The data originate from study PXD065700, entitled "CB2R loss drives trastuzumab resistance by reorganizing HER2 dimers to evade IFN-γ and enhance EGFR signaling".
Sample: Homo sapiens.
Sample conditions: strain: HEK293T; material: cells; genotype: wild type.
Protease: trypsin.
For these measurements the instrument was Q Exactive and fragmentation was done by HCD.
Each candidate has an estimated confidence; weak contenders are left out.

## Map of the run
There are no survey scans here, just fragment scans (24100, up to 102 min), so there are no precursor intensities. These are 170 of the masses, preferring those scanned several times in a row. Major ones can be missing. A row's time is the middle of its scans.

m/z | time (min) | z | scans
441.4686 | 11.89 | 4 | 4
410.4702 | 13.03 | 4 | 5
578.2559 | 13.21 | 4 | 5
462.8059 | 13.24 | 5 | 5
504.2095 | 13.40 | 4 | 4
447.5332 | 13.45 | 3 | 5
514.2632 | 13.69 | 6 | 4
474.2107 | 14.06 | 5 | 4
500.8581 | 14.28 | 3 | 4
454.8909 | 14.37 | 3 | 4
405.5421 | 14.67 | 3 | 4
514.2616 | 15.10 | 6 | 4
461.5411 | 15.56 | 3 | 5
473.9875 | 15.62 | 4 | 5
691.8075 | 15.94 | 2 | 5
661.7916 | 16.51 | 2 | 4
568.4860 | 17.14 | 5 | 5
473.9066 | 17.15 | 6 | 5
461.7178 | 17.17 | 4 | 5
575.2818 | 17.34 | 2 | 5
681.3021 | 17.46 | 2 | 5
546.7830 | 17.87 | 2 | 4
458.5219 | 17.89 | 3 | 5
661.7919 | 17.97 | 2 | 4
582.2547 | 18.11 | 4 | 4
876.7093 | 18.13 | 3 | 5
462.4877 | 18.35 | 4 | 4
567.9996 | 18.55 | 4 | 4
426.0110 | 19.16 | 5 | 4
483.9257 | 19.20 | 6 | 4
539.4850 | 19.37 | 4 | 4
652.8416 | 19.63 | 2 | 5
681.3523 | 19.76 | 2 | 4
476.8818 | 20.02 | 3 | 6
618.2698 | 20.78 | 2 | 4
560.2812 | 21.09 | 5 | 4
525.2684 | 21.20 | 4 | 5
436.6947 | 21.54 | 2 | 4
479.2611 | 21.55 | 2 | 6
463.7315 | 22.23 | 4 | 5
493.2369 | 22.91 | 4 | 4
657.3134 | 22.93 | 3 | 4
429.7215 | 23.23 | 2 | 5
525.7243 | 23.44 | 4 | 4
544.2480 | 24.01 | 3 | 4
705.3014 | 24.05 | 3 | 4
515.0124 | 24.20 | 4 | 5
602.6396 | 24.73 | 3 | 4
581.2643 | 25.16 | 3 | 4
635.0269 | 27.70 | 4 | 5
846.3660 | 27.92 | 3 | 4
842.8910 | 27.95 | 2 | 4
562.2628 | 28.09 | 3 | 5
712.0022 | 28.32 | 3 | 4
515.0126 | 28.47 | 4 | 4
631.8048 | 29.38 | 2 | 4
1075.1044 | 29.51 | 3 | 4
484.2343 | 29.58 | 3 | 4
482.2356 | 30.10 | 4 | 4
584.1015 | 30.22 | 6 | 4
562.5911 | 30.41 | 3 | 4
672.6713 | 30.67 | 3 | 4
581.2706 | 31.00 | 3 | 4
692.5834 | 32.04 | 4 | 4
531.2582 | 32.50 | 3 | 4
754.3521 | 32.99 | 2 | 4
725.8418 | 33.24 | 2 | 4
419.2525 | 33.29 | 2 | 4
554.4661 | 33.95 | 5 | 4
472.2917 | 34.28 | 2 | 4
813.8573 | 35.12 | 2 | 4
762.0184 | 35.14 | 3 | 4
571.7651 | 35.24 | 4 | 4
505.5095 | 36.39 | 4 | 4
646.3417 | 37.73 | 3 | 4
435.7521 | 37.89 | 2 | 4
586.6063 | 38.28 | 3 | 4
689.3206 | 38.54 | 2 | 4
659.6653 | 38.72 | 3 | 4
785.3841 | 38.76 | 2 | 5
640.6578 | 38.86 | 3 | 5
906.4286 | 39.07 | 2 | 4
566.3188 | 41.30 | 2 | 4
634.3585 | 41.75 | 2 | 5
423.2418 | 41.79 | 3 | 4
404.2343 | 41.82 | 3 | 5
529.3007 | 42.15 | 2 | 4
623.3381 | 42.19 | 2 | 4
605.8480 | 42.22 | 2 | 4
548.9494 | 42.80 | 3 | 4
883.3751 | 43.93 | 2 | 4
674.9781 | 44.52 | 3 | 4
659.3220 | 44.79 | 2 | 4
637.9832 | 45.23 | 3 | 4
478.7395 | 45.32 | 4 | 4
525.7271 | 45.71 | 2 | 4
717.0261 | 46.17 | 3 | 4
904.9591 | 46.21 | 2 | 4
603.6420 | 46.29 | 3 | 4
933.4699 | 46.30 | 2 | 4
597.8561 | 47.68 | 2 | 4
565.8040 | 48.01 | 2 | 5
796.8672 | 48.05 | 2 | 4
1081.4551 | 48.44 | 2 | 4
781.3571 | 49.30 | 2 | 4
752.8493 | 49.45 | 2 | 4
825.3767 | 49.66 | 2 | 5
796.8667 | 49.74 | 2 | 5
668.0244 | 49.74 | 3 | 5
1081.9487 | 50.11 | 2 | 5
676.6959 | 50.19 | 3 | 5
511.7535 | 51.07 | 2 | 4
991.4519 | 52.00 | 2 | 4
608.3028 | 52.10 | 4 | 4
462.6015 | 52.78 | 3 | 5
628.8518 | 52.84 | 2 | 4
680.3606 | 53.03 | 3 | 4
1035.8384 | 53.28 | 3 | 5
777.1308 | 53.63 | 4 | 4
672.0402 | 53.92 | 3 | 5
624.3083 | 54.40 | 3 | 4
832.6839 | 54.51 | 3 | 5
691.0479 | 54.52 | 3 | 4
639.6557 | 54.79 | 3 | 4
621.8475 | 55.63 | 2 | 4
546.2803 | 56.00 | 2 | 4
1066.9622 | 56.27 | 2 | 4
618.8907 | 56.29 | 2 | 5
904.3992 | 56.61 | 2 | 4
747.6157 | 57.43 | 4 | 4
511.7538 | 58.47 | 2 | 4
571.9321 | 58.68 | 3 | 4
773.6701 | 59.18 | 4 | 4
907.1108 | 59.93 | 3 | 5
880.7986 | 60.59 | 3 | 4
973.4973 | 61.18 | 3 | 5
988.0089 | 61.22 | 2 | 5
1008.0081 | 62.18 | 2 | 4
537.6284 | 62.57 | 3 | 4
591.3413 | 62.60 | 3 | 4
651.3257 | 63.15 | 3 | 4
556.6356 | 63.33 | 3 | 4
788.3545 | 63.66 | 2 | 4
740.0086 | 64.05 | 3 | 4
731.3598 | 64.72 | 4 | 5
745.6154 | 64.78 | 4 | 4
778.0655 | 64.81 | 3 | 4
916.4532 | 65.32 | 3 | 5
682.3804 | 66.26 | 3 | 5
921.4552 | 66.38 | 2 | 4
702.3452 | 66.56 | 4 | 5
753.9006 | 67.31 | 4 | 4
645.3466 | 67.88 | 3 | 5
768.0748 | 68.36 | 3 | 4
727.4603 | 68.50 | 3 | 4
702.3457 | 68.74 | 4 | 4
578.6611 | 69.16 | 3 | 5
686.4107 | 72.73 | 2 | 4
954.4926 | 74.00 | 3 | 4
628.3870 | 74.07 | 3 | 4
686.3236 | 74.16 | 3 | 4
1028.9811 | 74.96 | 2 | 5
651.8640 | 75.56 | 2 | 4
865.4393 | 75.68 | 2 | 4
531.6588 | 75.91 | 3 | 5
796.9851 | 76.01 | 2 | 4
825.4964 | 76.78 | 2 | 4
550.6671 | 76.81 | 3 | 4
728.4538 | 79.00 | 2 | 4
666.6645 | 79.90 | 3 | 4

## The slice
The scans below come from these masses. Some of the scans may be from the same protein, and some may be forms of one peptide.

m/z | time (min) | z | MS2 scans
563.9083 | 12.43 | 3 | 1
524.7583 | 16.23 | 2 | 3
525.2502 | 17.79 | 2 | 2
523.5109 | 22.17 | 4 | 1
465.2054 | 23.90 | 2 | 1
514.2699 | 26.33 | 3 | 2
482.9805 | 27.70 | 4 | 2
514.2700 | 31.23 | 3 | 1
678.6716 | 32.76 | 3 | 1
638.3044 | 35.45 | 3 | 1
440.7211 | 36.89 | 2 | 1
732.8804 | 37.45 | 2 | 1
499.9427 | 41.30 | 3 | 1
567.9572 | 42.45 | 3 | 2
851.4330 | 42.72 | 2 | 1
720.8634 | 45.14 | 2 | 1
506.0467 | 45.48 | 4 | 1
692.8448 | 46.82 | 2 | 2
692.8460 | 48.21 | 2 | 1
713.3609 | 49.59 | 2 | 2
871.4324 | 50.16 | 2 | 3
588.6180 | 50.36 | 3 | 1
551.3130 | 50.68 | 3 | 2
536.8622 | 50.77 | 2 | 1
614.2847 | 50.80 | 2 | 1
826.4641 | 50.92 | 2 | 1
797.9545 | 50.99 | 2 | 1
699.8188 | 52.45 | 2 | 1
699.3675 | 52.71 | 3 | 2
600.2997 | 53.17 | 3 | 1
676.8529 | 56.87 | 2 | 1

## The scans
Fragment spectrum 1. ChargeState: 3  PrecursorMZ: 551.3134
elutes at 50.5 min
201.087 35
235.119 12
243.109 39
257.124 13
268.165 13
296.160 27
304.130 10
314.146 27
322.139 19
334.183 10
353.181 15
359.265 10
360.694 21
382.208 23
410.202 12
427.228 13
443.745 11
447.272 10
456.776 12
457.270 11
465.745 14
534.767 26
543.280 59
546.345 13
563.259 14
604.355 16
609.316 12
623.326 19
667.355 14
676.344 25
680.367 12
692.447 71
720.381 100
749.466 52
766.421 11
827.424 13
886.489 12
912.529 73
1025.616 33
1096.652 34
Ions assigned:
  359.265 y3
  749.466 y6
  912.529 y7
  1025.616 y8
  1096.652 y9
  201.087 b2
  296.160 b3-H2O
  353.181 b4-H2O
  410.202 b5-H2O
  243.109 internal GGQ
  257.124 internal GQA
  314.146 internal GGQA
Rank 1: EALGGQALYPH(cam)VLVK
Confidence: 35%
Runners-up: n/a
Source protein: Heterogeneous nuclear ribonucleoprotein U-like protein 1 (HNRNPUL1, Q9BUJ2), if the peptide is right

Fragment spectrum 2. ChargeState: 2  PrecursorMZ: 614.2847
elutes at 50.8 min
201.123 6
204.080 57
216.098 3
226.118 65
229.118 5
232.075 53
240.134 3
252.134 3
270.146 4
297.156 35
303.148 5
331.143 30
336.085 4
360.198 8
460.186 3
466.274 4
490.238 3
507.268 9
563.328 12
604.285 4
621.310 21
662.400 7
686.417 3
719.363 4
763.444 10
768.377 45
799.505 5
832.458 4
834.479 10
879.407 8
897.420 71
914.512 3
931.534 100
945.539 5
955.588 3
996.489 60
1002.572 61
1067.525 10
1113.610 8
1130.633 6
Ions assigned:
  360.198 y3
  507.268 y4
  621.310 y5
  768.377 y6
  897.420 y7
  996.489 y8
  1067.525 y9
  232.075 b2
  331.143 b3
  460.186 b4
  490.238 y4-NH3
  604.285 y5-NH3
  879.407 y7-H2O
  204.080 a2
  303.148 a3
  201.123 internal VE-CO
  229.118 internal VE
Rank 1: C(cam)AVEFNFGQR
Confidence: 99%
Runners-up: n/a
Source protein: Heterogeneous nuclear ribonucleoprotein U-like protein 1 (HNRNPUL1, Q9BUJ2)

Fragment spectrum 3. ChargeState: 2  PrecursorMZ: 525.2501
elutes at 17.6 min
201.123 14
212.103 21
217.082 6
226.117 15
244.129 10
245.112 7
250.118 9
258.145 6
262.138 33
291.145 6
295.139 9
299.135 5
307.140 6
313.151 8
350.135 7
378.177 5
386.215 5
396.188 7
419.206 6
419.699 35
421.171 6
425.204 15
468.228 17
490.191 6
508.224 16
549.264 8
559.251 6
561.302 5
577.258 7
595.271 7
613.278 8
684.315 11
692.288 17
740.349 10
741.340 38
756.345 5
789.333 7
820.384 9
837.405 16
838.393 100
Ions assigned:
  262.138 y2
  425.204 y3
  613.278 y5
  307.140 y5++
  684.315 y6
  741.340 y7
  838.393 y8
  419.699 y8++
  468.228 y9++
  212.103 b2
  244.129 y2-H2O
  245.112 y2-NH3
  595.271 y5-H2O
  820.384 y8-H2O
  291.145 b3-H2O
  419.206 b5-H2O
  226.117 internal PGA
  313.151 internal PGAS
  577.258 internal PGASTY
Rank 1: NPPGASTYN(deam)K
Confidence: 98%
Runners-up: n/a
Source protein: Heterogeneous nuclear ribonucleoprotein U-like protein 1 (HNRNPUL1, Q9BUJ2)

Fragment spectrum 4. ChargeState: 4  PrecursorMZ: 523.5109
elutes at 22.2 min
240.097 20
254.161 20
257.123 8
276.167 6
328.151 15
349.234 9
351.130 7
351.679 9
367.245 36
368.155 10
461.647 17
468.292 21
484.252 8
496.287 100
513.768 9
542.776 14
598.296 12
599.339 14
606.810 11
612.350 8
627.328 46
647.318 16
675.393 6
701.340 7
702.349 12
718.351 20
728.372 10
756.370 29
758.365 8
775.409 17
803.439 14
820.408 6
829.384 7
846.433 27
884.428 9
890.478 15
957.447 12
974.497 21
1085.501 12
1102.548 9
Ions assigned:
  254.161 b2
  367.245 b3
  496.287 b4
  627.328 b5
  756.370 b6
  884.428 b7
  349.234 b3-H2O
  468.292 a4
  728.372 a6
Rank 1: RPLEMEQQQAYRPE(cam)MK
Confidence: 20%
Runners-up: RPLEMEQQQAYRPEM(cam)K - 15%
These differ only in where the modification sits.
Source protein: Heterogeneous nuclear ribonucleoprotein U-like protein 1 (HNRNPUL1, Q9BUJ2), if the peptide is right

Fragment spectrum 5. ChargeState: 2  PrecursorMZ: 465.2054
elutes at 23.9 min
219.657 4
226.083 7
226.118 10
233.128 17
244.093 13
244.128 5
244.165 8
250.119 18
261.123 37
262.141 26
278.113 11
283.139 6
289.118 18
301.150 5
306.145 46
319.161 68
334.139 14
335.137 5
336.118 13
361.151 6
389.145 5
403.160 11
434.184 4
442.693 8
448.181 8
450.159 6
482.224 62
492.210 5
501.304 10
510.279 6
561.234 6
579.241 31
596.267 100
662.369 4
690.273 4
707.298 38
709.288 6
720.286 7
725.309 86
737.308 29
Ions assigned:
  262.141 y2
  319.161 y3
  482.224 y4
  596.267 y5
  725.309 y6
  334.139 b2
  448.181 b3
  244.128 y2-H2O
  301.150 y3-H2O
  579.241 y5-NH3
  707.298 y6-H2O
  306.145 a2
  226.083 internal EN-H2O
  244.093 internal EN
  250.119 internal NY-CO
  278.113 internal NY
  335.137 internal NYG
  336.118 internal YGD
  450.159 internal NYGD
Rank 1: (cam)-FENYGDK
Confidence: 90%
Runners-up: n/a
Source protein: Heterogeneous nuclear ribonucleoprotein U-like protein 1 (HNRNPUL1, Q9BUJ2)

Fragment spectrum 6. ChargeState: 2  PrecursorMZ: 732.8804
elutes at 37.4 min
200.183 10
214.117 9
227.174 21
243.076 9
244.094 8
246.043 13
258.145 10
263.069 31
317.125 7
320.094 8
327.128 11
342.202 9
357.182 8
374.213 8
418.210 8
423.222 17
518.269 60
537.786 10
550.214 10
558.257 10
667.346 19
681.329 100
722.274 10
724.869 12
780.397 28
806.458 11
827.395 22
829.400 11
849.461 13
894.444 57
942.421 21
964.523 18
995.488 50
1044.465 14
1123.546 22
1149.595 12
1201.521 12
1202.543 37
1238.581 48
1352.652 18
Ions assigned:
  374.213 y3
  518.269 y5
  681.329 y6
  780.397 y7
  894.444 y8
  995.488 y9
  1123.546 y10
  1238.581 y11
  227.174 b2
  342.202 b3
  667.346 b6-H2O
  214.117 internal NV
  244.094 internal DQ
Rank 1: ILDQTNVYGSAQR
Confidence: 99%
Runners-up: n/a
Source protein: Heterogeneous nuclear ribonucleoprotein U-like protein 1 (HNRNPUL1, Q9BUJ2)

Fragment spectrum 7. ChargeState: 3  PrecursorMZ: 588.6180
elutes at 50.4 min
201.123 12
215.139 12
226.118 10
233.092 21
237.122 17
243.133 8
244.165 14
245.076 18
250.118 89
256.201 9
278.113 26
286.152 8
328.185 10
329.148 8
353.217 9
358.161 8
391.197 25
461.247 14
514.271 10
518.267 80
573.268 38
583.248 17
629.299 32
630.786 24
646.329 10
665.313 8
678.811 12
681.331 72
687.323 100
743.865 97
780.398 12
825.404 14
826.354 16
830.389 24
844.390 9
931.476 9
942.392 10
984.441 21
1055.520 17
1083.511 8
Against scan 6, this peptide measures about 299.09 Da heavier. The peaks in common include scan 6's y5, y6 and y7.
Ions assigned:
  461.247 y4
  518.267 y5
  681.331 y6
  780.398 y7
  630.786 y11++
  687.323 y12++
  743.865 y13++
  825.404 y14++
  278.113 b2
  391.197 b3
  984.441 b8
  1083.511 b9
  286.152 y2-NH3
  678.811 y12-NH3++
  250.118 a2
  1055.520 a9
Rank 1: NYILDQTNVYGSAQR and a sodium ion in place of a proton (+21.982 Da), position not fixed by the fragments
Confidence: 90%
Runners-up: n/a
Source protein: Heterogeneous nuclear ribonucleoprotein U-like protein 1 (HNRNPUL1, Q9BUJ2)

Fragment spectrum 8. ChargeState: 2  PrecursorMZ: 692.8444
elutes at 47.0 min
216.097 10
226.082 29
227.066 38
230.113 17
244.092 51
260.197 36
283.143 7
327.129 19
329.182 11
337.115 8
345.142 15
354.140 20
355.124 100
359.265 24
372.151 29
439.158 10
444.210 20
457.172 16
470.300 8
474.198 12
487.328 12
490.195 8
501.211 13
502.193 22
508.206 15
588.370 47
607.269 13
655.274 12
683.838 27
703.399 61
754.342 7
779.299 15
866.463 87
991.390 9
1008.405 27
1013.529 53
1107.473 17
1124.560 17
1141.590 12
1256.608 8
Ions assigned:
  260.197 y2
  359.265 y3
  487.328 y4
  588.370 y5
  703.399 y6
  866.463 y7
  1013.529 y8
  1141.590 y9
  1256.608 y10
  244.092 b2
  372.151 b3
  470.300 y4-NH3
  1124.560 y9-NH3
  226.082 b2-H2O
  227.066 b2-NH3
  354.140 b3-H2O
  355.124 b3-NH3
  501.211 b4-H2O
  502.193 b4-NH3
  779.299 b6-H2O
  1008.405 b8-H2O
  1107.473 b9-H2O
  216.097 a2
  683.838 parent-H2O++
  230.113 internal TQ
  327.129 internal DTQ-H2O
  329.182 internal TQV
  345.142 internal DTQ
  444.210 internal DTQV
  508.206 internal YDTQ
Rank 1: QN(deam)QFYDTQVIK
Confidence: 95%
Runners-up: n/a
Source protein: Heterogeneous nuclear ribonucleoprotein U-like protein 1 (HNRNPUL1, Q9BUJ2)

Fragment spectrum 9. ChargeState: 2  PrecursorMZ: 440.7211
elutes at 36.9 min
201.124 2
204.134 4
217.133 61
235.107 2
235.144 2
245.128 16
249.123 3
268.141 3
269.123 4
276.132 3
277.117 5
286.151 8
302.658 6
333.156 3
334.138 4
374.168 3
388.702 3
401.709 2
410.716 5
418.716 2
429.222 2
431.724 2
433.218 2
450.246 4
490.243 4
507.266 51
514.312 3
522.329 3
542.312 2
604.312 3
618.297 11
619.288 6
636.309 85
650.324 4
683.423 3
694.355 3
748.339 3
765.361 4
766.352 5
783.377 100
Ions assigned:
  450.246 y3
  507.266 y4
  636.309 y5
  783.377 y6
  245.128 b2
  374.168 b3
  286.151 y2-NH3
  433.218 y3-NH3
  490.243 y4-NH3
  618.297 y5-H2O
  619.288 y5-NH3
  765.361 y6-H2O
  766.352 y6-NH3
  217.133 a2
  249.123 internal FE-CO
  276.132 internal FQ
  277.117 internal FE
  333.156 internal GFQ
  334.138 internal FEG
Rank 1: PFEGFQR
Confidence: 98%
Runners-up: n/a
Source protein: Heterogeneous nuclear ribonucleoprotein U-like protein 1 (HNRNPUL1, Q9BUJ2)

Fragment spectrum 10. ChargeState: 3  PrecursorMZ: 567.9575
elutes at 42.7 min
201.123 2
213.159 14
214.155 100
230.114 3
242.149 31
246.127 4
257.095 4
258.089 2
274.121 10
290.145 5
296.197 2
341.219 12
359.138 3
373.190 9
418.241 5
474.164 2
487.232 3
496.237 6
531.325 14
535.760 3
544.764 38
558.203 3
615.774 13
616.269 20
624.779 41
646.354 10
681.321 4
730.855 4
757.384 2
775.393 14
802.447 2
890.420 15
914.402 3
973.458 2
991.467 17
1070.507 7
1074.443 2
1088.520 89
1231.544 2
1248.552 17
Ions assigned:
  290.145 y2
  418.241 y3
  531.325 y4
  646.354 y5
  775.393 y6
  890.420 y7
  991.467 y8
  496.237 y8++
  1088.520 y9
  544.764 y9++
  1248.552 y10
  624.779 y10++
  681.321 y11++
  730.855 y12++
  242.149 b2
  341.219 b3
  757.384 y6-H2O
  973.458 y8-H2O
  487.232 y8-H2O++
  1070.507 y9-H2O
  535.760 y9-H2O++
  615.774 y10-H2O++
  616.269 y10-NH3++
  214.155 a2
  213.159 internal IV
  246.127 internal IC(cam)-CO
  258.089 internal C(cam)P
  274.121 internal IC(cam)
  359.138 internal C(cam)PT
  373.190 internal VIC(cam)
  474.164 internal C(cam)PTD
  558.203 internal PTDED
Rank 1: (cam)-AIVIC(cam)PTDEDLKDR
Confidence: 70%
Runners-up: n/a
Source protein: Heterogeneous nuclear ribonucleoprotein U-like protein 1 (HNRNPUL1, Q9BUJ2), if the peptide is right

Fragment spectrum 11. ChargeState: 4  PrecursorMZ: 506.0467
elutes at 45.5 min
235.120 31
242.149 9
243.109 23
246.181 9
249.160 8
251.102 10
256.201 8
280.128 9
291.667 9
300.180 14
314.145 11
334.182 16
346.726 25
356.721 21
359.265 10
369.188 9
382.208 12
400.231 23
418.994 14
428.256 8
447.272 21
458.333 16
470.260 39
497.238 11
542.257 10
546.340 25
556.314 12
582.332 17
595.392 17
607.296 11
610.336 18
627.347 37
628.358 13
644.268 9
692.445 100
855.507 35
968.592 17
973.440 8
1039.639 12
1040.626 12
Ions assigned:
  246.181 y2
  359.265 y3
  458.333 y4
  595.392 y5
  692.445 y6
  346.726 y6++
  855.507 y7
  428.256 y7++
  968.592 y8
  556.314 b4
  627.347 b5
  235.120 internal PH
  242.149 internal ALG
  243.109 internal GGQ
  314.145 internal GGQA
  447.272 internal PHVL
  546.340 internal PHVLV
Rank 1: (cam)-IQKEALGGQALYPHVLVK
Confidence: 30%
Runners-up: IQK(cam)EALGGQALYPHVLVK - 20%; IQKE(cam)ALGGQALYPHVLVK - 20%
These differ only in where the modification sits.
Source protein: Heterogeneous nuclear ribonucleoprotein U-like protein 1 (HNRNPUL1, Q9BUJ2), if the peptide is right

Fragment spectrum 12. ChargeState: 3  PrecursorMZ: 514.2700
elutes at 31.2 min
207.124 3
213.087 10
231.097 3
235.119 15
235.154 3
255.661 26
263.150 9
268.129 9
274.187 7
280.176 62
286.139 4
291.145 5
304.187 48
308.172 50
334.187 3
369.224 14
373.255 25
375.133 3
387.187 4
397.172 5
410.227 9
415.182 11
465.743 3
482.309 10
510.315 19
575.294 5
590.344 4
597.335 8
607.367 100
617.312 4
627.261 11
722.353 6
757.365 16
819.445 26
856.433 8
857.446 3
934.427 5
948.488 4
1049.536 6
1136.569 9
Ions assigned:
  274.187 y2
  373.255 y3
  510.315 y4
  255.661 y4++
  607.367 y5
  304.187 y5++
  819.445 y7
  410.227 y7++
  948.488 y8
  1049.536 y9
  1136.569 y10
  617.312 y11++
  308.172 b2
  722.353 b6
  934.427 b8
  590.344 y5-NH3
  465.743 y8-H2O++
  575.294 b5-H2O
  280.176 a2
  207.124 internal PH-CO
  213.087 internal PD
  231.097 internal TE
  235.119 internal PH
  268.129 internal PST-H2O
  286.139 internal PST
  334.187 internal PHV
  415.182 internal PSTE
  627.261 internal PSTEPD
Rank 1: (cam)-HLPSTEPDPHVVR
Confidence: 40%
Runners-up: H(cam)LPSTEPDPHVVR - 30%
These differ only in where the modification sits.
Source protein: Heterogeneous nuclear ribonucleoprotein U-like protein 1 (HNRNPUL1, Q9BUJ2), if the peptide is right

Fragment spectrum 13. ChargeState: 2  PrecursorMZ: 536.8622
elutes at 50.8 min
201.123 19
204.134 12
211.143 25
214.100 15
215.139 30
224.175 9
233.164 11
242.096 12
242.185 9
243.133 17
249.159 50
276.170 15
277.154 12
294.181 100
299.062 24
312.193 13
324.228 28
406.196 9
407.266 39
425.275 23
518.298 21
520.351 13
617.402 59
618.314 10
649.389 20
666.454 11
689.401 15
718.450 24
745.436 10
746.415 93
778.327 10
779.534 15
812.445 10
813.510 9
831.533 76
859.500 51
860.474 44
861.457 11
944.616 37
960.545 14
Ions assigned:
  294.181 y2
  407.266 y3
  520.351 y4
  617.402 y5
  718.450 y6
  831.533 y7
  944.616 y8
  242.185 b2
  666.454 b6
  779.534 b7
  276.170 y2-H2O
  277.154 y2-NH3
  224.175 b2-H2O
  211.143 internal PI
  215.139 internal LT
  312.193 internal LTP
  324.228 internal PII
  425.275 internal ILTP
Rank 1: KILTPIIFK
Confidence: 99%
Runners-up: n/a
Source protein: Small ribosomal subunit protein mS22 (MRPS22, P82650)

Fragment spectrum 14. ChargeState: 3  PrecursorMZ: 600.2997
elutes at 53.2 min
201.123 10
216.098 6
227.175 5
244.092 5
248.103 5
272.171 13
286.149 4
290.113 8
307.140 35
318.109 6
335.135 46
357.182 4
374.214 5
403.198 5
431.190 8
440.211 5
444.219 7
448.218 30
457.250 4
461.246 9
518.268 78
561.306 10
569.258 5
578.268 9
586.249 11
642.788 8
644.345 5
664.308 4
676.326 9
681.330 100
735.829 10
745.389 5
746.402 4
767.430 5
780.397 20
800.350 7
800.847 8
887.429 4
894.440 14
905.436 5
Compared with scan 7, this peptide measures about 35.05 Da heavier. Shared peaks include that scan's y4, y5, y6 and y7.
Ions assigned:
  374.214 y3
  461.246 y4
  518.268 y5
  681.330 y6
  780.397 y7
  894.440 y8
  335.135 b2
  448.218 b3
  561.306 b4
  676.326 b5
  905.436 b7
  286.149 y2-NH3
  444.219 y4-NH3
  664.308 y6-NH3
  318.109 b2-NH3
  431.190 b3-NH3
  887.429 b7-H2O
  307.140 a2
  216.098 internal TN
  227.175 internal IL
  244.092 internal DQ
Rank 1: (cam)-NYILDQTNVYGSAQR
Confidence: 70%
Runners-up: n/a
Source protein: Heterogeneous nuclear ribonucleoprotein U-like protein 1 (HNRNPUL1, Q9BUJ2), if the peptide is right

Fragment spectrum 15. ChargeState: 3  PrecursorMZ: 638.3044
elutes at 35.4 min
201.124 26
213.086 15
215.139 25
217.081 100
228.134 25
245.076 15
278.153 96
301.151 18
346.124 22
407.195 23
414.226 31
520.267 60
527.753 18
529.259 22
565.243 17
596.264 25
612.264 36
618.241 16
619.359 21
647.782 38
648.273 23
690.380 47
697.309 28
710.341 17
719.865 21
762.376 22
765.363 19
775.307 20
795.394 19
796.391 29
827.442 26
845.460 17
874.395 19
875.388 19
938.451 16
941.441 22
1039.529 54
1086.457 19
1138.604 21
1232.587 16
Ions assigned:
  278.153 y2
  407.195 y3
  619.359 y5
  690.380 y6
  827.442 y7
  414.226 y7++
  1039.529 y9
  520.267 y9++
  1138.604 y10
  719.865 y13++
  217.081 b2
  346.124 b3
  775.307 b7
  874.395 b8
  1086.457 b10
  612.264 b11++
  647.782 b12++
  697.309 b13++
  875.388 b16-NH3++
  213.086 internal PD
  245.076 internal DE
  301.151 internal GKD
Rank 1: TDEEGKDVPDHAVLEMK
Confidence: 99%
Runners-up: n/a
Source protein: Heterogeneous nuclear ribonucleoprotein U-like protein 1 (HNRNPUL1, Q9BUJ2)

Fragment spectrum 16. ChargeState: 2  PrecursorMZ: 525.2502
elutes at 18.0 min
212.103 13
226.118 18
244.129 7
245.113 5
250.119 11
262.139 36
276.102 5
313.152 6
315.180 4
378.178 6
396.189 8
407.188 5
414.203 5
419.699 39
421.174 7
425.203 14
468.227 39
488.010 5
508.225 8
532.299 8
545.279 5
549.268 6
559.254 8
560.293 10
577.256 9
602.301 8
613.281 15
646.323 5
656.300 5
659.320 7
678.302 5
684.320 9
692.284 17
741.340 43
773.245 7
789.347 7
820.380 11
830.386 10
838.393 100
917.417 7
Same precursor as scan 3 and at about the same time. Recurring here: scan 3's y2, y3, y5, y6, y7, y8, y8++ and y9++.
Ions assigned:
  262.139 y2
  425.203 y3
  613.281 y5
  684.320 y6
  741.340 y7
  838.393 y8
  419.699 y8++
  468.227 y9++
  212.103 b2
  244.129 y2-H2O
  245.113 y2-NH3
  820.380 y8-H2O
  226.118 internal PGA
  313.152 internal PGAS
Rank 1: NPPGASTYN(deam)K
Confidence: 98%
Runners-up: n/a
Source protein: Heterogeneous nuclear ribonucleoprotein U-like protein 1 (HNRNPUL1, Q9BUJ2)

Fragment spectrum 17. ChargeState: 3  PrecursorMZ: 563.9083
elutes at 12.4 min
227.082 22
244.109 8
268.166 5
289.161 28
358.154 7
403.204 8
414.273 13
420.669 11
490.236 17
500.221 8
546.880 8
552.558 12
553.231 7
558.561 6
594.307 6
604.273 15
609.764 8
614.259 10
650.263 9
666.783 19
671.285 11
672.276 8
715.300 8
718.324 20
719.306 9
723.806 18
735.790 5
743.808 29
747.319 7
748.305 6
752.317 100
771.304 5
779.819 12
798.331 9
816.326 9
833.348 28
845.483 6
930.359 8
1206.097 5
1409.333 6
Ions assigned:
  289.161 y2
  403.204 y3
  490.236 y4
  604.273 y5
  719.306 y6
  833.348 y7
  609.764 y10++
  666.783 y11++
  723.806 y12++
  752.317 y13++
  244.109 b2
  358.154 b3
  816.326 y7-NH3
  930.359 y8-H2O
  743.808 y13-NH3++
  420.669 b7-NH3++
  500.221 internal NNRD
Rank 1: WGNNNRDNN(deam)NSNNR
Confidence: 50%
Runners-up: WGNNNRDN(deam)NNSNNR - 40%; WGNNNRDNNN(deam)SNNR - 5%
These differ only in where the modification sits.
Source protein: Heterogeneous nuclear ribonucleoprotein U-like protein 1 (HNRNPUL1, Q9BUJ2)

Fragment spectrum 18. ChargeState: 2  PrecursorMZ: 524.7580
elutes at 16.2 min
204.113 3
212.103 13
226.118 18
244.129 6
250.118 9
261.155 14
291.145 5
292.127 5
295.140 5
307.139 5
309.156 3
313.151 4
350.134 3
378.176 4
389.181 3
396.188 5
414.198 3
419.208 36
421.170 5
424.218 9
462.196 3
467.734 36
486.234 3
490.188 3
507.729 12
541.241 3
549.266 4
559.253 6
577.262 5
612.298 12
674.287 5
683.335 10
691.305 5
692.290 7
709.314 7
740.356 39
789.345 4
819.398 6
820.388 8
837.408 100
Compared with scan 3, this peptide measures about 0.98 Da lighter. Recurring here: that scan's b2. Moved by the same mass: scan 3's y2 to 261.155, y3 to 424.218, y5 to 612.298, y6 to 683.335, y7 to 740.356.
Ions assigned:
  261.155 y2
  424.218 y3
  612.298 y5
  683.335 y6
  740.356 y7
  837.408 y8
  419.208 y8++
  467.734 y9++
  212.103 b2
  309.156 b3
  244.129 y2-NH3
  819.398 y8-H2O
  820.388 y8-NH3
  291.145 b3-H2O
  292.127 b3-NH3
  226.118 internal PGA
  313.151 internal PGAS
  414.198 internal PGAST
  577.262 internal PGASTY
Rank 1: NPPGASTYNK
Confidence: 99%
Runners-up: n/a
Source protein: Heterogeneous nuclear ribonucleoprotein U-like protein 1 (HNRNPUL1, Q9BUJ2)

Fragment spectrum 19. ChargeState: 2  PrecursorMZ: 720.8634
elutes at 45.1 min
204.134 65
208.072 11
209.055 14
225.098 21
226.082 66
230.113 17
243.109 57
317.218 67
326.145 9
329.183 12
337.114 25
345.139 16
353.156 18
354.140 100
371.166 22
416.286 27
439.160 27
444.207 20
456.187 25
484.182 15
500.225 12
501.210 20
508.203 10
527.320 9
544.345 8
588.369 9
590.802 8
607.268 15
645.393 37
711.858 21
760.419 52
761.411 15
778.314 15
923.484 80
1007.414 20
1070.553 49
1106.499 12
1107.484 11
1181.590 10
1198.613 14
Ions assigned: none made
Rank 1: no reliable match

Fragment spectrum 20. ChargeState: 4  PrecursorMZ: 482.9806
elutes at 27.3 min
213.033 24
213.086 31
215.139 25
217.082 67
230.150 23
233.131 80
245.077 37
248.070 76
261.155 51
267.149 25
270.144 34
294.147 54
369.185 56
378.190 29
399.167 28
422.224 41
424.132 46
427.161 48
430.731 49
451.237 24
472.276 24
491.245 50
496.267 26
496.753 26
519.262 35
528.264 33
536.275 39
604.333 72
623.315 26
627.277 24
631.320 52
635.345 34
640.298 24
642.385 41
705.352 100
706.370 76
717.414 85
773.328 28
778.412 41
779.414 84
Compared with scan 15, the neutral mass is about 16.00 Da heavier. Shared peaks include scan 15's b2. Shifted by that mass, divided by the ion's charge: scan 15's y2 to 294.147, y5 to 635.345, y7++ to 422.224, y9++ to 528.264.
Ions assigned:
  294.147 y2
  536.275 y4
  635.345 y5
  422.224 y7++
  528.264 y9++
  217.082 b2
  230.150 y2-CH4SO
  472.276 y4-CH4SO
  642.385 y6-CH4SO
  496.267 y9-CH4SO++
  519.262 y9-H2O++
Rank 1: TDEEGKDVPDHAVLEM(ox)K
Confidence: 90%
Runners-up: n/a
Source protein: Heterogeneous nuclear ribonucleoprotein U-like protein 1 (HNRNPUL1, Q9BUJ2)

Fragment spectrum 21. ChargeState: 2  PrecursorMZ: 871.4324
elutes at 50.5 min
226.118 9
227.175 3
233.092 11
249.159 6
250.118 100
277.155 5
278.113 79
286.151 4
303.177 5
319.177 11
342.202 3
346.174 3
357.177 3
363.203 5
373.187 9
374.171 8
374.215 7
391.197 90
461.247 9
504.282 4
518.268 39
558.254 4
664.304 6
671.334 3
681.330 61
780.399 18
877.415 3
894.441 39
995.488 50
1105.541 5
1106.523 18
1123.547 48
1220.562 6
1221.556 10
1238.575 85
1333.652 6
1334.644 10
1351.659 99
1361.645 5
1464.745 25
Relative to scan 7, the neutral mass is about 21.98 Da lighter. The peaks in common include scan 7's b2, b3, y4, y5, y6 and y7.
Ions assigned:
  303.177 y2
  374.215 y3
  461.247 y4
  518.268 y5
  681.330 y6
  780.399 y7
  894.441 y8
  995.488 y9
  1123.547 y10
  1238.575 y11
  1351.659 y12
  1464.745 y13
  278.113 b2
  391.197 b3
  504.282 b4
  286.151 y2-NH3
  664.304 y6-NH3
  877.415 y8-NH3
  1105.541 y10-H2O
  1106.523 y10-NH3
  1220.562 y11-H2O
  1221.556 y11-NH3
  1333.652 y12-H2O
  1334.644 y12-NH3
  373.187 b3-H2O
  374.171 b3-NH3
  250.118 a2
  363.203 a3
  227.175 internal IL
  249.159 internal YI-CO
  277.155 internal YI
  342.202 internal ILD
  357.177 internal LDQ
Rank 1: NYILDQTNVYGSAQR
Confidence: 99%
Runners-up: n/a
Source protein: Heterogeneous nuclear ribonucleoprotein U-like protein 1 (HNRNPUL1, Q9BUJ2)

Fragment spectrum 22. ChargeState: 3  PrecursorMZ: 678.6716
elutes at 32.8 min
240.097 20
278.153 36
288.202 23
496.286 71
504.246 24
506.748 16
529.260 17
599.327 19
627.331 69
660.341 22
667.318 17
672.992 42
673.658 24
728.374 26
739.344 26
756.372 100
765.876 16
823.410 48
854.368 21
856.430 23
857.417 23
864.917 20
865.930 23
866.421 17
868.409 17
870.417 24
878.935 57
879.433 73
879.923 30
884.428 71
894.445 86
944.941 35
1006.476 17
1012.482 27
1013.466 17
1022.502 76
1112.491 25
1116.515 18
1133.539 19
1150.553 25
Ions assigned:
  278.153 y2
  504.246 y4
  660.341 y5
  823.410 y6
  894.445 y7
  1022.502 y8
  1150.553 y9
  496.286 b4
  627.331 b5
  756.372 b6
  884.428 b7
  1012.482 b8
  506.748 b8++
  765.876 b12++
  878.935 b14++
  1133.539 y9-NH3
  739.344 b6-NH3
  866.421 b7-H2O
  870.417 b14-NH3++
  599.327 a5
  728.374 a6
  856.430 a7
  672.992 parent-NH3+++
  879.433 b14++ iso1
Rank 1: RPLEMEQQQAYRPEMK
Confidence: 99%
Runners-up: n/a
Source protein: Heterogeneous nuclear ribonucleoprotein U-like protein 1 (HNRNPUL1, Q9BUJ2)

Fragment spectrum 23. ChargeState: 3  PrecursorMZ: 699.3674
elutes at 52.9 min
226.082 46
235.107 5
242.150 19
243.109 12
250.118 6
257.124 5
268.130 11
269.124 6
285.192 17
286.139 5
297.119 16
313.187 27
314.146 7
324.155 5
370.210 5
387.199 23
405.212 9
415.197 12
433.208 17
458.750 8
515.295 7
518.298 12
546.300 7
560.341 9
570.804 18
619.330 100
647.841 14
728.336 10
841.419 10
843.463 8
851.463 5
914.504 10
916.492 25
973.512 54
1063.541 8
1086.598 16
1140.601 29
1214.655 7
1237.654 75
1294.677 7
Ions assigned:
  387.199 y3
  515.295 y4
  843.463 y7
  914.504 y8
  1140.601 y10
  570.804 y10++
  1237.654 y11
  619.330 y11++
  243.109 b2
  314.146 b3
  370.210 y6-NH3++
  226.082 b2-NH3
  297.119 b3-NH3
  728.336 b7-H2O
  841.419 b8-H2O
  235.107 internal SF
  242.150 internal QL
  268.130 internal PTS-H2O
  286.139 internal PTS
  324.155 internal PPE
  433.208 internal PTSF
Rank 1: (cam)-QGAPTSFLPPEASQLKPDR
Confidence: 35%
Runners-up: n/a
Source protein: Heterogeneous nuclear ribonucleoprotein U-like protein 1 (HNRNPUL1, Q9BUJ2), if the peptide is right

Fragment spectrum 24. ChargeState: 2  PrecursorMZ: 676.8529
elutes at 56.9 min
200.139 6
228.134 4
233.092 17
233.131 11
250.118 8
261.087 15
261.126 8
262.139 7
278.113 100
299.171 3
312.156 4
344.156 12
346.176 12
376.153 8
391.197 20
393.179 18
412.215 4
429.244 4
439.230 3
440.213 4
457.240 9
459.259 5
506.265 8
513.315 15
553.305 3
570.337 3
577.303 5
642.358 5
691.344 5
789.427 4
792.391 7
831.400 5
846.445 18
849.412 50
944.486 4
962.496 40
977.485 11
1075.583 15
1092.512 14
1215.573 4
Ions assigned:
  262.139 y2
  393.179 y3
  506.265 y4
  577.303 y5
  691.344 y6
  346.176 y6++
  792.391 y7
  849.412 y8
  962.496 y9
  1075.583 y10
  278.113 b2
  391.197 b3
  376.153 y3-NH3
  831.400 y8-H2O
  944.486 y9-H2O
  261.087 b2-NH3
  250.118 a2
  200.139 internal NI-CO
  228.134 internal NI
  299.171 internal NAI
  344.156 internal GTNA
Rank 1: YNILGTNAIMDK
Confidence: 99%
Runners-up: n/a
Source protein: Heterogeneous nuclear ribonucleoprotein U-like protein 1 (HNRNPUL1, Q9BUJ2)

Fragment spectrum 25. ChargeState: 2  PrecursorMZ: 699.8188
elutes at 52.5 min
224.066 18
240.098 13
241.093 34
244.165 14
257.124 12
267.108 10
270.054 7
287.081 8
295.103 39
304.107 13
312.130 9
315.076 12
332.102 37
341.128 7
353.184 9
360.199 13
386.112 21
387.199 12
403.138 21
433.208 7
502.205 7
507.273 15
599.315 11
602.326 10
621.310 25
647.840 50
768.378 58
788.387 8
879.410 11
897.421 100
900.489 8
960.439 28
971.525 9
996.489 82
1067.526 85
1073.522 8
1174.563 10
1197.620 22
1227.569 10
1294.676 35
Relative to scan 2, the neutral mass is about 171.07 Da heavier. Shared peaks include that scan's y3, y5, y6, y7, y8 and y9. Shifted by that mass: scan 2's b2 to 403.138 (b3 here), b3 to 502.205 (b4 here).
Ions assigned:
  360.199 y3
  621.310 y5
  768.378 y6
  897.421 y7
  996.489 y8
  1067.526 y9
  332.102 b2
  403.138 b3
  502.205 b4
  879.410 y7-H2O
  315.076 b2-NH3
  386.112 b3-NH3
  304.107 a2
Rank 1: (cam)-NC(cam)AVEFNFGQR
Confidence: 80%
Runners-up: n/a
Source protein: Heterogeneous nuclear ribonucleoprotein U-like protein 1 (HNRNPUL1, Q9BUJ2), if the peptide is right

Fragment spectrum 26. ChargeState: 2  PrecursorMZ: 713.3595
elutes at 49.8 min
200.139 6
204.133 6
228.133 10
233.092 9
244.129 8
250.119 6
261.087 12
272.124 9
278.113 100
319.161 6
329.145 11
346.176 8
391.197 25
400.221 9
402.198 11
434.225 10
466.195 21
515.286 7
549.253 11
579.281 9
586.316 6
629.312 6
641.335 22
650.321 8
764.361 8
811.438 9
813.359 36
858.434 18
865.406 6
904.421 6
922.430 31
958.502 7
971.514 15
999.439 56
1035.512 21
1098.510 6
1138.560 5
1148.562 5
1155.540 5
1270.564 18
Ions assigned:
  319.161 y2
  466.195 y3
  579.281 y4
  650.321 y5
  764.361 y6
  865.406 y7
  922.430 y8
  1035.512 y9
  278.113 b2
  391.197 b3
  402.198 y3-CH4SO
  586.316 y5-CH4SO
  858.434 y8-CH4SO
  904.421 y8-H2O
  971.514 y9-CH4SO
  261.087 b2-NH3
  250.119 a2
  200.139 internal NI-CO
  228.133 internal NI
  400.221 internal TNAI
Rank 1: YNILGTNAIM(ox)D(cam)K
Confidence: 40%
Runners-up: YNILGTNAIM(ox)DK(cam) - 30%
These differ only in where the modification sits.
Source protein: Heterogeneous nuclear ribonucleoprotein U-like protein 1 (HNRNPUL1, Q9BUJ2), if the peptide is right

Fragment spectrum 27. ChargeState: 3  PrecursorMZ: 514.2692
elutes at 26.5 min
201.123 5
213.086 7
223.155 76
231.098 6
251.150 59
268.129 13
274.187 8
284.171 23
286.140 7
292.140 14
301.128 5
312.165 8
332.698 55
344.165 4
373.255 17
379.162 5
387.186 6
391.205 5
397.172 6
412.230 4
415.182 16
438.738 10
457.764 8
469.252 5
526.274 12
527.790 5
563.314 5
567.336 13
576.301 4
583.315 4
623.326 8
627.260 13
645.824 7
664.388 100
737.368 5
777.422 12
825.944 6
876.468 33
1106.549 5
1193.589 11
Ions assigned:
  274.187 y2
  373.255 y3
  567.336 y4
  284.171 y4++
  664.388 y5
  332.698 y5++
  876.468 y7
  438.738 y7++
  1106.549 y9
  1193.589 y10
  645.824 y11++
  251.150 b2
  223.155 a2
  213.086 internal PD
  231.098 internal TE
  268.129 internal PST-H2O
  286.140 internal PST
  292.140 internal PH(cam)
  415.182 internal PSTE
  627.260 internal PSTEPD
Rank 1: HLPSTEPDPH(cam)VVR
Confidence: 75%
Runners-up: n/a
Source protein: Heterogeneous nuclear ribonucleoprotein U-like protein 1 (HNRNPUL1, Q9BUJ2), if the peptide is right

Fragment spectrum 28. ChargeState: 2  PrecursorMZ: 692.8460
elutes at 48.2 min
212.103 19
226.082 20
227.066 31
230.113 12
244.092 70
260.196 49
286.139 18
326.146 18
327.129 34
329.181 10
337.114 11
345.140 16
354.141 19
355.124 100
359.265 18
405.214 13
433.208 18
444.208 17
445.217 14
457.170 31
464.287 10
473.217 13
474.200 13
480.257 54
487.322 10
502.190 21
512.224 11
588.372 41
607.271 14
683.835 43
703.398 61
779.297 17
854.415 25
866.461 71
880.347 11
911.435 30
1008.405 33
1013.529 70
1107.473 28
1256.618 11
Same precursor as scan 8. The peaks in common include that scan's y2, y3, y4, y5, y6, y7, y8 and y10.
Ions assigned:
  260.196 y2
  359.265 y3
  487.322 y4
  588.372 y5
  703.398 y6
  866.461 y7
  1013.529 y8
  1256.618 y10
  244.092 b2
  226.082 b2-H2O
  227.066 b2-NH3
  354.141 b3-H2O
  355.124 b3-NH3
  502.190 b4-NH3
  779.297 b6-H2O
  880.347 b7-H2O
  1008.405 b8-H2O
  1107.473 b9-H2O
  683.835 parent-H2O++
  212.103 internal TQ-H2O
  230.113 internal TQ
  327.129 internal DTQ-H2O
  329.181 internal TQV
  345.140 internal DTQ
  444.208 internal DTQV
Rank 1: QN(deam)QFYDTQVIK
Confidence: 98%
Runners-up: n/a
Source protein: Heterogeneous nuclear ribonucleoprotein U-like protein 1 (HNRNPUL1, Q9BUJ2)

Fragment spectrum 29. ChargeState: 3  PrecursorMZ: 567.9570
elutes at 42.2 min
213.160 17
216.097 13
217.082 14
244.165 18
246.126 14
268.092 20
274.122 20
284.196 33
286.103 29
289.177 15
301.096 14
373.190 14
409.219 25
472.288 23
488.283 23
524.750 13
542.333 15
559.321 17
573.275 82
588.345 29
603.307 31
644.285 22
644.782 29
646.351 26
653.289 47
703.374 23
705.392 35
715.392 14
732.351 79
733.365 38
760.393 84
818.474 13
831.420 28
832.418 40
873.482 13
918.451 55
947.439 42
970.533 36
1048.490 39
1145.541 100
Ions assigned:
  588.345 y4
  703.374 y5
  832.418 y6
  947.439 y7
  1048.490 y8
  524.750 y8++
  1145.541 y9
  573.275 y9++
  653.289 y10++
  284.196 b3
  644.285 y10-H2O++
  644.782 y10-NH3++
  213.160 internal IV
  217.082 internal TD
  246.126 internal IC(cam)-CO
  274.122 internal IC(cam)
  373.190 internal VIC(cam)
Rank 1: AIVIC(cam)PTDEDLK(cam)DR
Confidence: 45%
Runners-up: AIVIC(cam)PTDEDLKD(cam)R - 25%
These differ only in where the modification sits.
Source protein: Heterogeneous nuclear ribonucleoprotein U-like protein 1 (HNRNPUL1, Q9BUJ2), if the peptide is right

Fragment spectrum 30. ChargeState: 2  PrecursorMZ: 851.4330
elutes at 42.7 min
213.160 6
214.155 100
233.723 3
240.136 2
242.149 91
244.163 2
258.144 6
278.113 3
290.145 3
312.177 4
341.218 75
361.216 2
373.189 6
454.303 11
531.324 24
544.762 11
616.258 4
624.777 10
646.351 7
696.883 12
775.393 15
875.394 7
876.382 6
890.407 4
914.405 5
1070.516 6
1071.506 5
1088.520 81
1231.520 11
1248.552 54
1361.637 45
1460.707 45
Ions assigned:
  290.145 y2
  531.324 y4
  646.351 y5
  775.393 y6
  890.407 y7
  1088.520 y9
  544.762 y9++
  1248.552 y10
  624.777 y10++
  1361.637 y11
  1460.707 y12
  242.149 b2
  341.218 b3
  454.303 b4
  1070.516 y9-H2O
  1071.506 y9-NH3
  1231.520 y10-NH3
  616.258 y10-NH3++
  214.155 a2
  213.160 internal IV
  373.189 internal VIC(cam)
Rank 1: (cam)-AIVIC(cam)PTDEDLKDR
Confidence: 70%
Runners-up: n/a
Source protein: Heterogeneous nuclear ribonucleoprotein U-like protein 1 (HNRNPUL1, Q9BUJ2), if the peptide is right

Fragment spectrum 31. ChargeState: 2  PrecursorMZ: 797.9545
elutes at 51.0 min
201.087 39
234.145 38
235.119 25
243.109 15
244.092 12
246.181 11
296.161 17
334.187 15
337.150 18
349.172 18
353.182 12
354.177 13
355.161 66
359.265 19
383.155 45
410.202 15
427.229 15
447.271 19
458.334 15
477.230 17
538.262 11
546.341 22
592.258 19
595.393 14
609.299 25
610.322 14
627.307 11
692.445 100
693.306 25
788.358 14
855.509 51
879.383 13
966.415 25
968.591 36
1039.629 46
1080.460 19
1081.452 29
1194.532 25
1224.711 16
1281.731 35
Ions assigned:
  246.181 y2
  359.265 y3
  458.334 y4
  595.393 y5
  692.445 y6
  855.509 y7
  968.591 y8
  1039.629 y9
  1224.711 y11
  1281.731 y12
  201.087 b2
  627.307 b7
  296.161 b3-H2O
  353.182 b4-H2O
  410.202 b5-H2O
  538.262 b6-H2O
  609.299 b7-H2O
  235.119 internal PH
  243.109 internal GGQ
  334.187 internal PHV
  447.271 internal PHVL
  546.341 internal PHVLV
Rank 1: EALGGQALYPHVLVK
Confidence: 99%
Runners-up: n/a
Source protein: Heterogeneous nuclear ribonucleoprotein U-like protein 1 (HNRNPUL1, Q9BUJ2)

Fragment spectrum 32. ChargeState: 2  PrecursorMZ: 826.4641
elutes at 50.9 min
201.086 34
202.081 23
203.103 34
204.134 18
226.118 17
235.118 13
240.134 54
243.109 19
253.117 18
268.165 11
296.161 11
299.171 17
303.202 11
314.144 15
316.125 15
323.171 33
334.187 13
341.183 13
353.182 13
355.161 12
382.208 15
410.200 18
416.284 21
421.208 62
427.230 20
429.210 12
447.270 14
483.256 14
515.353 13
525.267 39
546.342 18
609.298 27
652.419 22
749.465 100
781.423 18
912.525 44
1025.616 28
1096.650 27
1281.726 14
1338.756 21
Ions assigned: none made
Rank 1: no peptide assigned

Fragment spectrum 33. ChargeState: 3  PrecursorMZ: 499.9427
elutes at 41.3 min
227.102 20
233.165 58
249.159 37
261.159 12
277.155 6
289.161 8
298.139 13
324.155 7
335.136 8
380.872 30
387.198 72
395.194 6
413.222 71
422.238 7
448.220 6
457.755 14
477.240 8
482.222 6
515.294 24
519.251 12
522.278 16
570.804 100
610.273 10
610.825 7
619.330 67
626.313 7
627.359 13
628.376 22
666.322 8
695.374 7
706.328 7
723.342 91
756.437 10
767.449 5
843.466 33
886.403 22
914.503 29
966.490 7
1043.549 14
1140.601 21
Ions assigned:
  387.198 y3
  515.294 y4
  628.376 y5
  756.437 y6
  843.466 y7
  422.238 y7++
  914.503 y8
  457.755 y8++
  1043.549 y9
  522.278 y9++
  1140.601 y10
  570.804 y10++
  380.872 y10+++
  619.330 y11++
  413.222 y11+++
  261.159 b2
  966.490 b9-NH3
  233.165 a2
  227.102 internal PE
  298.139 internal PEA
  324.155 internal PPE
  395.194 internal PPEA
  482.222 internal PPEAS
  626.313 internal PEASQL
Rank 1: FLPPEASQLKPDR
Confidence: 99%
Runners-up: n/a
Source protein: Heterogeneous nuclear ribonucleoprotein U-like protein 1 (HNRNPUL1, Q9BUJ2)

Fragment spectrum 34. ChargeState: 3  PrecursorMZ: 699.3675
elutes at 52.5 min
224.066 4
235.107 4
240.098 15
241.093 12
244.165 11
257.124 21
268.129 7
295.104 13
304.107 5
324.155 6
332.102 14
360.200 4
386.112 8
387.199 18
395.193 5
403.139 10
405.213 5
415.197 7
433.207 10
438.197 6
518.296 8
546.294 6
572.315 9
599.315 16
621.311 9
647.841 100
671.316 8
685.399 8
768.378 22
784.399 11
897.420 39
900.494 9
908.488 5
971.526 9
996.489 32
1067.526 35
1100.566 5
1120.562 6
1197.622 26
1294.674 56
Ions assigned:
  387.199 y3
  572.315 y4
  685.399 y5
  900.494 y7
  971.526 y8
  1100.566 y9
  1197.622 y10
  599.315 y10++
  1294.674 y11
  647.841 y11++
  257.124 b3
  240.098 b3-NH3
  438.197 b5-NH3
  671.316 b7-H2O
  784.399 b8-H2O
  235.107 internal SF
  324.155 internal PPE
  395.193 internal PPEA
  433.207 internal PTSF
  546.294 internal PTSFL
Rank 1: QGAPTSFLPPEASQLK(cam)PDR
Confidence: 90%
Runners-up: n/a
Source protein: Heterogeneous nuclear ribonucleoprotein U-like protein 1 (HNRNPUL1, Q9BUJ2)

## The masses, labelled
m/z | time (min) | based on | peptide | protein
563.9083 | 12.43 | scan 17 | WGNNNRDNN(deam)NSNNR (site uncertain) | HNRNPUL1
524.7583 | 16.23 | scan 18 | NPPGASTYNK | HNRNPUL1
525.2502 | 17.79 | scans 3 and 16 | NPPGASTYN(deam)K | HNRNPUL1
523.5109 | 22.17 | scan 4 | RPLEMEQQQAYRPE(cam)MK (only a guess) | HNRNPUL1, if the peptide is right
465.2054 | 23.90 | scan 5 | (cam)-FENYGDK | HNRNPUL1
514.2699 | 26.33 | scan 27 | HLPSTEPDPH(cam)VVR (uncertain) | HNRNPUL1, if the peptide is right
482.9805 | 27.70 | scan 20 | TDEEGKDVPDHAVLEM(ox)K | HNRNPUL1
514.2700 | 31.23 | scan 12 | (cam)-HLPSTEPDPHVVR (only a guess) | HNRNPUL1, if the peptide is right
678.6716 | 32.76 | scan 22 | RPLEMEQQQAYRPEMK | HNRNPUL1
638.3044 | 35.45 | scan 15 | TDEEGKDVPDHAVLEMK | HNRNPUL1
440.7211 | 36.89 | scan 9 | PFEGFQR | HNRNPUL1
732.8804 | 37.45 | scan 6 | ILDQTNVYGSAQR | HNRNPUL1
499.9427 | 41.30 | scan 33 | FLPPEASQLKPDR | HNRNPUL1
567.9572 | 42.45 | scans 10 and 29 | (cam)-AIVIC(cam)PTDEDLKDR (uncertain) | HNRNPUL1, if the peptide is right
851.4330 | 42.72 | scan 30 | (cam)-AIVIC(cam)PTDEDLKDR (uncertain) | HNRNPUL1, if the peptide is right
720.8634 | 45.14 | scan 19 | not assigned | -
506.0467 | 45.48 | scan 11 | (cam)-IQKEALGGQALYPHVLVK (only a guess) | HNRNPUL1, if the peptide is right
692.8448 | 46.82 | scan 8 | QN(deam)QFYDTQVIK | HNRNPUL1
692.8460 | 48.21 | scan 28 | QN(deam)QFYDTQVIK | HNRNPUL1
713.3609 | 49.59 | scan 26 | YNILGTNAIM(ox)D(cam)K (only a guess) | HNRNPUL1, if the peptide is right
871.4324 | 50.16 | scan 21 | NYILDQTNVYGSAQR | HNRNPUL1
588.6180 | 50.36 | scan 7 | NYILDQTNVYGSAQR plus a sodium ion in place of a proton (+21.982 Da), site not determined | HNRNPUL1
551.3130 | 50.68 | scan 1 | EALGGQALYPH(cam)VLVK (only a guess) | HNRNPUL1, if the peptide is right
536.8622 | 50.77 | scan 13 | KILTPIIFK | MRPS22
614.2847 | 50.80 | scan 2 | C(cam)AVEFNFGQR | HNRNPUL1
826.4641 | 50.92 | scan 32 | not assigned | -
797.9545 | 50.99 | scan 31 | EALGGQALYPHVLVK | HNRNPUL1
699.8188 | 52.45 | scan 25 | (cam)-NC(cam)AVEFNFGQR (uncertain) | HNRNPUL1, if the peptide is right
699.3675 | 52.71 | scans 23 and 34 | QGAPTSFLPPEASQLK(cam)PDR | HNRNPUL1
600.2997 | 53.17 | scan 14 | (cam)-NYILDQTNVYGSAQR (uncertain) | HNRNPUL1, if the peptide is right
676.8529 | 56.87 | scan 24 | YNILGTNAIMDK | HNRNPUL1

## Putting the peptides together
- Scans 2, 3, 5, 6, 7, 8, 9, 15, 16, 17, 18, 20, 21, 22, 24, 28, 31, 33 and 34: 14 peptides of Heterogeneous nuclear ribonucleoprotein U-like protein 1 (HNRNPUL1, Q9BUJ2). These scans cover residues 107-117, 127-142, 147-165, 316-322, 361-375, 377-386, 450-461, 501-515, 520-526, 546-562, 672-685 and 722-731 of its 856 residues. Scans 1, 4, 10, 11, 12, 14, 23, 25, 26, 27, 29 and 30 may belong here too.